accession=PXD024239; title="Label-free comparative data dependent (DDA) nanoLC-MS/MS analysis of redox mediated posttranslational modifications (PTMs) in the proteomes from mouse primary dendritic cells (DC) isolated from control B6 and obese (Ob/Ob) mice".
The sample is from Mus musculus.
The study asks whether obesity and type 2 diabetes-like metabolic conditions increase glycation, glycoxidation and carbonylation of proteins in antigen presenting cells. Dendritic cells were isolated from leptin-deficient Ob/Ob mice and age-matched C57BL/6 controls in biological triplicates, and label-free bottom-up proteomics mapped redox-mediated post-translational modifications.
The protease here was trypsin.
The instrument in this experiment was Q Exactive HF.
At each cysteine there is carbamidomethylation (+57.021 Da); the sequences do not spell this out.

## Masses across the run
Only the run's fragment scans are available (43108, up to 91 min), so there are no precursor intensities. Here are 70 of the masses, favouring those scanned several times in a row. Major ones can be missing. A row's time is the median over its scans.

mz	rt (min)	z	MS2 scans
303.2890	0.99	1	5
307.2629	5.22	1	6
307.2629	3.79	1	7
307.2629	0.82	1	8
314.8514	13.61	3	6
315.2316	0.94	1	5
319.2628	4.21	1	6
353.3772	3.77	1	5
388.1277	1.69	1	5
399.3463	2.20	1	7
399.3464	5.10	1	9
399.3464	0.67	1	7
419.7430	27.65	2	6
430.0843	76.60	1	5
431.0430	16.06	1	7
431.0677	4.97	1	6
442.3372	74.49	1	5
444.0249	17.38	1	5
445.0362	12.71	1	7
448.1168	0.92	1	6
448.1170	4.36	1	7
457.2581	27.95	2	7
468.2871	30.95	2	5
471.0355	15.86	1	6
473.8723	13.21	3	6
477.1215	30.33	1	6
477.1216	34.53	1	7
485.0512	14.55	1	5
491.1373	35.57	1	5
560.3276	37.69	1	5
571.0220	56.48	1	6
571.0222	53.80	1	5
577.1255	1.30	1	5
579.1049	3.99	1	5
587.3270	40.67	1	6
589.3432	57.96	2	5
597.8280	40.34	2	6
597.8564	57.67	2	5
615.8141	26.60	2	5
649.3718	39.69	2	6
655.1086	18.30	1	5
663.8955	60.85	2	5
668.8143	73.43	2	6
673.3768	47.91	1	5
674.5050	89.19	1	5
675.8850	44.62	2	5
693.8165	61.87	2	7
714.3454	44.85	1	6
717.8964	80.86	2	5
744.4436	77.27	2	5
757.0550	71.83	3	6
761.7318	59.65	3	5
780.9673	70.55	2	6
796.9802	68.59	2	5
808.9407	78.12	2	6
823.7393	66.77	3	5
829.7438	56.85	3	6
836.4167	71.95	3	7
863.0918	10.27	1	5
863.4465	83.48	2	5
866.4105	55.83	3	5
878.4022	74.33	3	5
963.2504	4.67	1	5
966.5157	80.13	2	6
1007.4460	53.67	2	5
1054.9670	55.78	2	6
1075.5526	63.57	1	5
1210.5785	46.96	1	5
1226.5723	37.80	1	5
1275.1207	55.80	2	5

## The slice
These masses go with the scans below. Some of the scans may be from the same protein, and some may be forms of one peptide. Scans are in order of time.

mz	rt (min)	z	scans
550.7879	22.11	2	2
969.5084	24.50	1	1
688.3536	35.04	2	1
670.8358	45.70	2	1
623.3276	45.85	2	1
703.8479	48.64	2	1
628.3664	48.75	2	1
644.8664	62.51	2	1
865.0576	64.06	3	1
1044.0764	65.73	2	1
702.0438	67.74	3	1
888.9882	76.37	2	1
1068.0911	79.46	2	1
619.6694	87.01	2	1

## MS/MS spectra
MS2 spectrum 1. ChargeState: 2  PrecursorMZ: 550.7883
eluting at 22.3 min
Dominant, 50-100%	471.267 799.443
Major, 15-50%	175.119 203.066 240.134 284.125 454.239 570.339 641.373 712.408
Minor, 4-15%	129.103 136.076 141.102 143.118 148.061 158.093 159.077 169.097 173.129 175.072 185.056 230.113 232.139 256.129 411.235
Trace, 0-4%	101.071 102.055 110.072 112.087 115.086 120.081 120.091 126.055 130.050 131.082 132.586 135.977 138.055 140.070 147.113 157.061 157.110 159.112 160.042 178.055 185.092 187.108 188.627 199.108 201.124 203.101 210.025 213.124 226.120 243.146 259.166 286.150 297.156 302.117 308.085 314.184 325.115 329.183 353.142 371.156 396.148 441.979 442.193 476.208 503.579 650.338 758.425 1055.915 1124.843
Leading candidate: DSVSAAVPAAGR
ID confidence: very strong, 99%
Assigned peaks: imm(R-NH3) = 112.087 | internal SA-CO = 131.082 | internal PA-CO = 141.102 | y1-H2O = 157.110 | y1-NH3 = 158.093 | internal SA = 159.077 | internal SV-CO = 159.112 | internal PA = 169.097 | a2 = 175.072 | y1 = 175.119 | b2-H2O = 185.056 | internal SV = 187.108 | b2 = 203.066 | internal SAA = 230.113 | y2 = 232.139 | internal PAA = 240.134 | b3-H2O = 284.125 | y3-NH3 = 286.150 | internal PAAG = 297.156 | internal VSAA = 329.183 | b4-H2O = 371.156 | b5-H2O = 442.193 | y5-NH3 = 454.239 | y5 = 471.267 | y6 = 570.339 | y7 = 641.373 | y8 = 712.408 | y9 = 799.443

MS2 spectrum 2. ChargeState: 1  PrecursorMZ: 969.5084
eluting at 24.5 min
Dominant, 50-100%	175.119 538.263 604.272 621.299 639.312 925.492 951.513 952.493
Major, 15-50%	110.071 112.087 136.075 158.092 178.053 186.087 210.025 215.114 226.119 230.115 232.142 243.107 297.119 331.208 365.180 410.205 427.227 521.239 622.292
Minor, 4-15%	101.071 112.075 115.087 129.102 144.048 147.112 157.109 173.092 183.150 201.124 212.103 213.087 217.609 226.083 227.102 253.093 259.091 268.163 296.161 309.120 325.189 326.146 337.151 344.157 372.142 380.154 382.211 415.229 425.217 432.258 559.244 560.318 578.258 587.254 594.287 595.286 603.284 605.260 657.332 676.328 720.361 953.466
Leading candidate: [Gln->pyro-Glu]-QLANQTVGR
ID confidence: very strong, 99%
Assigned peaks: imm(Q) = 101.071 | imm(R-NH3) = 112.087 | y1-H2O = 157.109 | internal AN-CO = 158.092 | y1 = 175.119 | internal AN = 186.087 | internal TV = 201.124 | internal QT-H2O = 212.103 | internal QT = 230.115 | y2 = 232.142 | a3 = 268.163 | b3 = 296.161 | internal NQT-H2O = 326.146 | y3 = 331.208 | internal NQT = 344.157 | a4 = 382.211 | b4 = 410.205 | y4-NH3 = 415.229 | y4 = 432.258 | b5-NH3 = 521.239 | b5 = 538.263 | y5 = 560.318 | b6-H2O = 621.299 | b6-NH3 = 622.292 | b6 = 639.312 | y6-NH3 = 657.332 | b7-H2O = 720.361 | parent-H2O = 951.513 | parent-NH3 = 952.493

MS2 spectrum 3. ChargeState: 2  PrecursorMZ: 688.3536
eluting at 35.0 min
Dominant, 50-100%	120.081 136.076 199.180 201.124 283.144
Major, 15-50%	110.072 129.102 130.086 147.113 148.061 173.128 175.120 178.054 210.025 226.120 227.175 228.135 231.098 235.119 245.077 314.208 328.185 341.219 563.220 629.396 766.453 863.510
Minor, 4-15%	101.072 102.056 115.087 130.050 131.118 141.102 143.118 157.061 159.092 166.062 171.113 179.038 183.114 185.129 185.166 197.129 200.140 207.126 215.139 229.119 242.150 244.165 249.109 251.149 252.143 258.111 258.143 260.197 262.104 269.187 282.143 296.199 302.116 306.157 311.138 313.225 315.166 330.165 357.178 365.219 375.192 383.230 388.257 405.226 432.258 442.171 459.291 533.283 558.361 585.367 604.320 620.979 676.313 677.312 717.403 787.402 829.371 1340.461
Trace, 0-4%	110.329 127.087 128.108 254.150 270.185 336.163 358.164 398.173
Leading candidate: FYSDPHAVAGALK
ID confidence: very strong, 99%
Assigned peaks: imm(H) = 110.072 | imm(F) = 120.081 | y1-H2O = 129.102 | y1-NH3 = 130.086 | imm(Y) = 136.076 | y1 = 147.113 | internal VAG = 228.135 | internal AVA = 242.150 | y2 = 260.197 | a2 = 283.144 | internal PHA = 306.157 | b2 = 311.138 | y3-H2O = 313.225 | y3-NH3 = 314.208 | y4 = 388.257 | b3 = 398.173 | internal PHAV = 405.226 | y9²⁺ = 432.258 | y5 = 459.291 | y11²⁺ = 533.283 | y6 = 558.361 | y7 = 629.396 | y8 = 766.453 | y9 = 863.510

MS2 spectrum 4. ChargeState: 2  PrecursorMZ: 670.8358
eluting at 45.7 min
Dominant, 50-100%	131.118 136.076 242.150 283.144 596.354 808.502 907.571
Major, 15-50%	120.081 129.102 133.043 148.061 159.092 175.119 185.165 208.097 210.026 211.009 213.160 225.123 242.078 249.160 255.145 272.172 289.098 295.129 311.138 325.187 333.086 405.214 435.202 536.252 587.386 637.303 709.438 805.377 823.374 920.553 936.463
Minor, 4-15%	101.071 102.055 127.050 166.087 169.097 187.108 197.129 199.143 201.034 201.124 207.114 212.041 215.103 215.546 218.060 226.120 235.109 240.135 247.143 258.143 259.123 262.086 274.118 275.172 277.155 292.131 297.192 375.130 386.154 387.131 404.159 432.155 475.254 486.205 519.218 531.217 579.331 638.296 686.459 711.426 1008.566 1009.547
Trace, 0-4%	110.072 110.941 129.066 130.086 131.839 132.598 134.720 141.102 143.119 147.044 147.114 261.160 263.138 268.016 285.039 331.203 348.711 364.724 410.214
Leading candidate: LQYLWTTCQK
ID confidence: very strong, 99%
Assigned peaks: imm(Q) = 101.071 | y1-H2O = 129.102 | y1-NH3 = 130.086 | imm(C(cam)) = 133.043 | imm(Y) = 136.076 | y1 = 147.114 | imm(W) = 159.092 | b2-NH3 = 225.123 | b2 = 242.150 | y2-NH3 = 258.143 | y2 = 275.172 | b3 = 405.214 | y3 = 435.202 | y4-NH3 = 519.218 | y4 = 536.252 | y5 = 637.303 | y6-H2O = 805.377 | y6 = 823.374 | y7 = 936.463

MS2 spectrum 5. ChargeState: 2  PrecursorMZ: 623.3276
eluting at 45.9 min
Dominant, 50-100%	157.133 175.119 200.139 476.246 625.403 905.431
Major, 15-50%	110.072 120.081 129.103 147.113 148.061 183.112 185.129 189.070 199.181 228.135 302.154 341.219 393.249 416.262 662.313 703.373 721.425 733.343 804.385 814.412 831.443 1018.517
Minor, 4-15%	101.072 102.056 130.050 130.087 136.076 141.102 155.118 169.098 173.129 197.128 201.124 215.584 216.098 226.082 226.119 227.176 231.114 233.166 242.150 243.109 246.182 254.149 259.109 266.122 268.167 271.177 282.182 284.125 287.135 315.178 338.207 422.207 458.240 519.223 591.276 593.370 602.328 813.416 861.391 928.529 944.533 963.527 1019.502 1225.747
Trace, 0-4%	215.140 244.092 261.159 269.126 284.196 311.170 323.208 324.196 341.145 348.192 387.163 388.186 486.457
Leading candidate: NLLTAAADATER
ID confidence: very strong, 99%
Assigned peaks: imm(E) = 102.056 | y1 = 175.119 | a2 = 200.139 | b2 = 228.135 | y2-NH3 = 287.135 | b3-H2O = 323.208 | b3-NH3 = 324.196 | b3 = 341.219 | y3-NH3 = 388.186 | y4-H2O = 458.240 | y4 = 476.246 | y5 = 591.276 | y6 = 662.313 | y7 = 733.343 | y8 = 804.385 | y9 = 905.431 | y10 = 1018.517

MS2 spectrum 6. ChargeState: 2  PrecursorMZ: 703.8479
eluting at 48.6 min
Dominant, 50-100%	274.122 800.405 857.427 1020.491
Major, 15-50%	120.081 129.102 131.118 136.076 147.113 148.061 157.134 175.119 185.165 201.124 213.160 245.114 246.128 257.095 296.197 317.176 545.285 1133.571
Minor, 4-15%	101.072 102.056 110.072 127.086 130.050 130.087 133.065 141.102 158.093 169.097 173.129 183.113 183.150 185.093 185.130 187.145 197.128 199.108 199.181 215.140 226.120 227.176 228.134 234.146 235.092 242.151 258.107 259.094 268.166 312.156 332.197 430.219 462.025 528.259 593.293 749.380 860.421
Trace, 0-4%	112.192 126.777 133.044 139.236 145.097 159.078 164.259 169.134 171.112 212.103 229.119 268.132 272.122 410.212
Leading candidate: LCIYGPASPSWR
ID confidence: very strong, 99%
Assigned peaks: imm(C(cam)) = 133.044 | imm(Y) = 136.076 | internal PA-CO = 141.102 | y1-NH3 = 158.093 | internal AS = 159.078 | internal PA = 169.097 | y1 = 175.119 | internal SP = 185.093 | internal GPA = 226.120 | a2 = 246.128 | internal SPS = 272.122 | b2 = 274.122 | y3-H2O = 430.219 | y4-NH3 = 528.259 | y4 = 545.285 | y7 = 800.405 | y8 = 857.427 | y9 = 1020.491 | y10 = 1133.571

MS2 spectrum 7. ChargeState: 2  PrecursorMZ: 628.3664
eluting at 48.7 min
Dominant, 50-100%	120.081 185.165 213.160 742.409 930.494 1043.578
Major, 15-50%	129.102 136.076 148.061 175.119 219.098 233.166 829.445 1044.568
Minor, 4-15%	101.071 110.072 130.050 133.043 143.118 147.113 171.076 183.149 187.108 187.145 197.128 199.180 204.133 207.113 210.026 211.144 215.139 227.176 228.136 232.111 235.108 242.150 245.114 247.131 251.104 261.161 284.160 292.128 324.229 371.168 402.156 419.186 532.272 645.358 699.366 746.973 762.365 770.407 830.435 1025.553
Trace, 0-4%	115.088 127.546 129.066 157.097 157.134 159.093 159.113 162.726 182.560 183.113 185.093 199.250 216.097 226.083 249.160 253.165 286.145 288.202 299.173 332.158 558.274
Leading candidate: VILTSPLIRDE
ID confidence: very strong, 99%
Assigned peaks: y1-H2O = 130.050 | y1 = 148.061 | internal SP-CO = 157.097 | internal PL-CO = 183.149 | internal SP = 185.093 | a2 = 185.165 | internal LT-CO = 187.145 | internal LT-H2O = 197.128 | internal IL-CO = 199.180 | internal PL = 211.144 | b2 = 213.160 | internal LT = 215.139 | internal IL = 227.176 | internal PLI = 324.229 | y3-NH3 = 402.156 | y3 = 419.186 | y4 = 532.272 | y5 = 645.358 | y6 = 742.409 | y7 = 829.445 | y8 = 930.494 | y9-H2O = 1025.553 | y9 = 1043.578

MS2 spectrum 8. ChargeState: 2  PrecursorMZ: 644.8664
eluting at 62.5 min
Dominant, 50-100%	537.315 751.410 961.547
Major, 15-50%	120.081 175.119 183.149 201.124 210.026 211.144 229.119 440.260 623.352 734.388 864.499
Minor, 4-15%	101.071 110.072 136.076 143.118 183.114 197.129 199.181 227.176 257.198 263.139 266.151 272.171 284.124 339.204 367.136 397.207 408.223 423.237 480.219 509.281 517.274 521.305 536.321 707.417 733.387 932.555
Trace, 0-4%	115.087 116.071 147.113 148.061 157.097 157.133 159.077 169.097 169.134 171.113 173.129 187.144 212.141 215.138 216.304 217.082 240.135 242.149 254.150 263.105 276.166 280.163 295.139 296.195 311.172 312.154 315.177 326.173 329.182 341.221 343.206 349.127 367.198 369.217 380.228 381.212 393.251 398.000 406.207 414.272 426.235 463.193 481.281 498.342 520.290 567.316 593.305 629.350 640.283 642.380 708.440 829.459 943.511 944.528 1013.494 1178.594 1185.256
Leading candidate: LDVPIQSIFTR
ID confidence: very strong, 99%
Assigned peaks: imm(Q) = 101.071 | imm(F) = 120.081 | internal VP-CO = 169.134 | y1 = 175.119 | internal PI-CO = 183.149 | internal VP = 197.129 | a2 = 201.124 | internal PI = 211.144 | b2 = 229.119 | internal IQ = 242.149 | y2 = 276.166 | internal IQS-H2O = 311.172 | internal DVP = 312.154 | internal IQS = 329.182 | internal PIQ = 339.204 | y6-H2O²⁺ = 367.198 | y3-NH3 = 406.207 | y3 = 423.237 | internal PIQS = 426.235 | y8²⁺ = 481.281 | y4 = 536.321 | y5 = 623.352 | y6-NH3 = 734.388 | y6 = 751.410 | y7 = 864.499 | y8-NH3 = 944.528 | y8 = 961.547

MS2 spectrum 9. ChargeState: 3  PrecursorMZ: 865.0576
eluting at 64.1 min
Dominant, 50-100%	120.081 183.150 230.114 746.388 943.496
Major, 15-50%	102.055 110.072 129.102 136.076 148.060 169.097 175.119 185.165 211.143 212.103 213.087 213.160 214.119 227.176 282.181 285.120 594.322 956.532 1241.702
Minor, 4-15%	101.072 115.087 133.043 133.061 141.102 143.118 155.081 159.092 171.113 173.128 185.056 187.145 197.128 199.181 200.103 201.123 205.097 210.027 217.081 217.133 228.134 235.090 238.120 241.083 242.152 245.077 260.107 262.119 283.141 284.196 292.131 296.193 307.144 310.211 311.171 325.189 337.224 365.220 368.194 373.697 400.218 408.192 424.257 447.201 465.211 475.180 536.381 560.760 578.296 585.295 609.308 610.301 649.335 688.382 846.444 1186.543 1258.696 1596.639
Leading candidate: VLAPDFDDEFDDEEPLPAIGTCK
ID confidence: strong, 90%
Assigned peaks: imm(E) = 102.055 | imm(F) = 120.081 | y1-H2O = 129.102 | imm(C(cam)) = 133.043 | a2 = 185.165 | b2 = 213.160 | internal AIG = 242.152 | internal LAP = 282.181 | b3 = 284.196 | y2 = 307.144 | y7²⁺ = 373.697 | y3 = 408.192 | y4-H2O = 447.201 | y4 = 465.211 | internal PDFD = 475.180 | y5 = 578.296 | y6 = 649.335 | y7 = 746.388 | y9 = 956.532

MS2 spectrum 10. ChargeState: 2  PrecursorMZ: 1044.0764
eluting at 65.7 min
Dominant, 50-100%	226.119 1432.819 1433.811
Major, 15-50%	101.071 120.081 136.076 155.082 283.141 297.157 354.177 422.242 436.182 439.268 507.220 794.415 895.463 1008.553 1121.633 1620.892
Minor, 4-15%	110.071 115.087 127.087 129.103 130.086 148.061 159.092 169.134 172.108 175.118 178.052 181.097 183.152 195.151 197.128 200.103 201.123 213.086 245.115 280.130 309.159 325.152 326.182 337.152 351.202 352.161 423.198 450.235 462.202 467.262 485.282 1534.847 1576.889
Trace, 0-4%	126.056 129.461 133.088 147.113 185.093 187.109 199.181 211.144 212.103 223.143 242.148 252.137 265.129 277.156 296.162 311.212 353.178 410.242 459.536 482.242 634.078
Leading candidate: GPQALSTPTLLLTGTQLYGR
ID confidence: very strong, 99%
Assigned peaks: imm(Q) = 101.071 | a2 = 127.087 | imm(Y) = 136.076 | b2 = 155.082 | internal QA-CO = 172.108 | y1 = 175.118 | internal QA = 200.103 | internal LS = 201.123 | internal PQ = 226.119 | internal QL = 242.148 | b3-H2O = 265.129 | internal LY = 277.156 | b3 = 283.141 | internal PQA = 297.157 | a4 = 326.182 | b4-NH3 = 337.152 | b4 = 354.177 | internal PQAL = 410.242 | a5 = 439.268 | b5-NH3 = 450.235 | b5 = 467.262 | y7 = 794.415 | y8 = 895.463 | y9 = 1008.553 | y10 = 1121.633 | y13 = 1432.819 | b15-H2O = 1433.811 | y15 = 1620.892

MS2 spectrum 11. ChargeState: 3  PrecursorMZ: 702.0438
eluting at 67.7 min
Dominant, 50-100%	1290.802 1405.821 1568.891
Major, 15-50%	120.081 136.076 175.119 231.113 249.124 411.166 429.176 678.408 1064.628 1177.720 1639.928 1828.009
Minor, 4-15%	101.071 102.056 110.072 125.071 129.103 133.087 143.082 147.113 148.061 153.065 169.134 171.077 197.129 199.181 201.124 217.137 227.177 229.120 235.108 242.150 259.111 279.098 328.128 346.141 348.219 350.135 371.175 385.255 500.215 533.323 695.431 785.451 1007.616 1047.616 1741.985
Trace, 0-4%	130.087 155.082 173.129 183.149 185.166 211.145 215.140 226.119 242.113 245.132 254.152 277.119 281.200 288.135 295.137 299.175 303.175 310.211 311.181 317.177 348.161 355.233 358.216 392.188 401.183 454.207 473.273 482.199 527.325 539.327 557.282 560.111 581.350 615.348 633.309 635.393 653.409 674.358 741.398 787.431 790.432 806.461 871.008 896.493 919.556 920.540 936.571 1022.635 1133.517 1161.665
Leading candidate: EFSTAYDLLGALQPGRPLR
ID confidence: very strong, 99%
Assigned peaks: imm(Q) = 101.071 | a1 = 102.056 | imm(F) = 120.081 | imm(Y) = 136.076 | internal PG = 155.082 | y1 = 175.119 | internal PL-CO = 183.149 | internal LL-CO = 199.181 | internal DL-CO = 201.124 | internal PL = 211.145 | internal QP = 226.119 | internal LL = 227.177 | internal DL = 229.120 | internal FS = 235.108 | internal LQ = 242.150 | a2 = 249.124 | b2-H2O = 259.111 | b2 = 277.119 | internal YD = 279.098 | internal PGR = 311.181 | b3-H2O = 346.141 | y6²⁺ = 348.219 | internal AYD = 350.135 | internal LLGA = 355.233 | y3 = 385.255 | y5-NH3 = 581.350 | y6-NH3 = 678.408 | y6 = 695.431 | y7-NH3 = 806.461 | y8-NH3 = 919.556 | y8 = 936.571 | y9 = 1007.616 | y10-NH3 = 1047.616 | y10 = 1064.628 | y11 = 1177.720 | y12 = 1290.802 | y13 = 1405.821 | y14 = 1568.891 | y15 = 1639.928 | y17 = 1828.009

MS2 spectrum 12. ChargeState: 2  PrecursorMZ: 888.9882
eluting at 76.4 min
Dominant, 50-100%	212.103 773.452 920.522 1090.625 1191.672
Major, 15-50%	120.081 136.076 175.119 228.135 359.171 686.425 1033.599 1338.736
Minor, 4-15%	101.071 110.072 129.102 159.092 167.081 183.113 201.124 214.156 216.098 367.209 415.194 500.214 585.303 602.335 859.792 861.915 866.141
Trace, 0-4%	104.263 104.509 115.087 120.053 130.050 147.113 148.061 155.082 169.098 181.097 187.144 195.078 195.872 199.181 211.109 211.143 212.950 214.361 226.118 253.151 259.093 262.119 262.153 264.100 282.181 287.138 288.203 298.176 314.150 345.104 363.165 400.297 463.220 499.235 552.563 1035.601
Leading candidate: LNPNFTGLFSPLTSLR
ID confidence: very strong, 99%
Assigned peaks: imm(F) = 120.081 | y1 = 175.119 | internal SL-H2O = 183.113 | internal SL = 201.124 | b2-NH3 = 211.109 | internal PL = 211.143 | internal NP = 212.103 | b2 = 228.135 | internal NF = 262.119 | y2 = 288.203 | internal SPL = 298.176 | internal PNF = 359.171 | internal NFT = 363.165 | y6 = 686.425 | y7 = 773.452 | y8 = 920.522 | y9 = 1033.599 | y10 = 1090.625 | y11 = 1191.672 | y12 = 1338.736

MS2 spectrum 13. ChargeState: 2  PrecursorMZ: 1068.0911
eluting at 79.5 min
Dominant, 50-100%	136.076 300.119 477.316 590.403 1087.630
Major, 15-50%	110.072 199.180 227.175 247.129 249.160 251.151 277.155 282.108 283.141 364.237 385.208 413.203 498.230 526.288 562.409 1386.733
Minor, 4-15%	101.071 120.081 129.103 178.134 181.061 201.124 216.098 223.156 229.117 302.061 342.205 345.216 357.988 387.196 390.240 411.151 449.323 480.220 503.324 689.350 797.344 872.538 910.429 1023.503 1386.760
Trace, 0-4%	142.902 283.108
Leading candidate: LLIHIPGQSQPSDLLYILD
ID confidence: strong, 90%
Assigned peaks: imm(Q) = 101.071 | imm(H) = 110.072 | imm(Y) = 136.076 | a2 = 199.180 | internal QS = 216.098 | internal IH-CO = 223.156 | b2 = 227.175 | y2-H2O = 229.117 | y2 = 247.129 | internal LY-CO = 249.160 | internal IH = 251.151 | internal LY = 277.155 | internal PSD-H2O = 282.108 | internal PGQ = 283.141 | internal PSD = 300.119 | y3-H2O = 342.205 | internal LIH = 364.237 | internal LLY = 390.240 | internal PSDL = 413.203 | a4 = 449.323 | b4 = 477.316 | internal PGQSQ = 498.230 | internal LLYI = 503.324 | internal PSDLL = 526.288 | a5 = 562.409 | b5 = 590.403 | internal PSDLLY = 689.350 | b8 = 872.538 | b10 = 1087.630 | b13 = 1386.733

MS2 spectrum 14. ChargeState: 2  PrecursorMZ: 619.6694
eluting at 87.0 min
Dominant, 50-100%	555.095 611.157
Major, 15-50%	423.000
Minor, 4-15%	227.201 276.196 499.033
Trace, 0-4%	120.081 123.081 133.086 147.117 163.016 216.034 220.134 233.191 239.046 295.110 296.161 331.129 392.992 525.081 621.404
Leading candidate: not identified

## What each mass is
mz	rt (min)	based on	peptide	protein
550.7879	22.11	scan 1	DSVSAAVPAAGR	Arhgap17
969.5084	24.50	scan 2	[Gln->pyro-Glu]-QLANQTVGR	Arhgap17 (or a close relative)
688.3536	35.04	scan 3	FYSDPHAVAGALK	Arhgap17
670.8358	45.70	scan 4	LQYLWTTCQK	Arhgap17
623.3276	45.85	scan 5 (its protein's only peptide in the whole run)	NLLTAAADATER	Abcd1 (rests on one peptide)
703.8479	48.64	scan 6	LCIYGPASPSWR	Themis2
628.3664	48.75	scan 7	VILTSPLIRDE	Strbp
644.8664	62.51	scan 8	LDVPIQSIFTR	Thbs1
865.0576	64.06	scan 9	VLAPDFDDEFDDEEPLPAIGTCK	Fnbp1
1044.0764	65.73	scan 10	GPQALSTPTLLLTGTQLYGR	Itga2b
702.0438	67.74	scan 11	EFSTAYDLLGALQPGRPLR	Themis2
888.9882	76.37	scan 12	LNPNFTGLFSPLTSLR	Themis2
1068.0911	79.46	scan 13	LLIHIPGQSQPSDLLYILD	Itga2b
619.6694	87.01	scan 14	not assigned	-

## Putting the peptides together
- Scans 1, 2, 3 and 4: 4 peptides of Rho GTPase-activating protein 17 (Arhgap17, Q3UIA2). These scans cover residues 10-18, 313-325, 357-366 and 581-592 of its 846 residues. 1 of the peptides could also come from a close relative.
- Scans 6, 11 and 12: 3 peptides of Protein THEMIS2 (Themis2, Q91YX0). These scans cover residues 73-88, 288-299 and 329-347 of its 663 residues.
- Scans 10 and 13: 2 peptides of Integrin alpha-IIb (Itga2b, Q9QUM0). These scans cover residues 366-385 and 829-847 of its 1033 residues.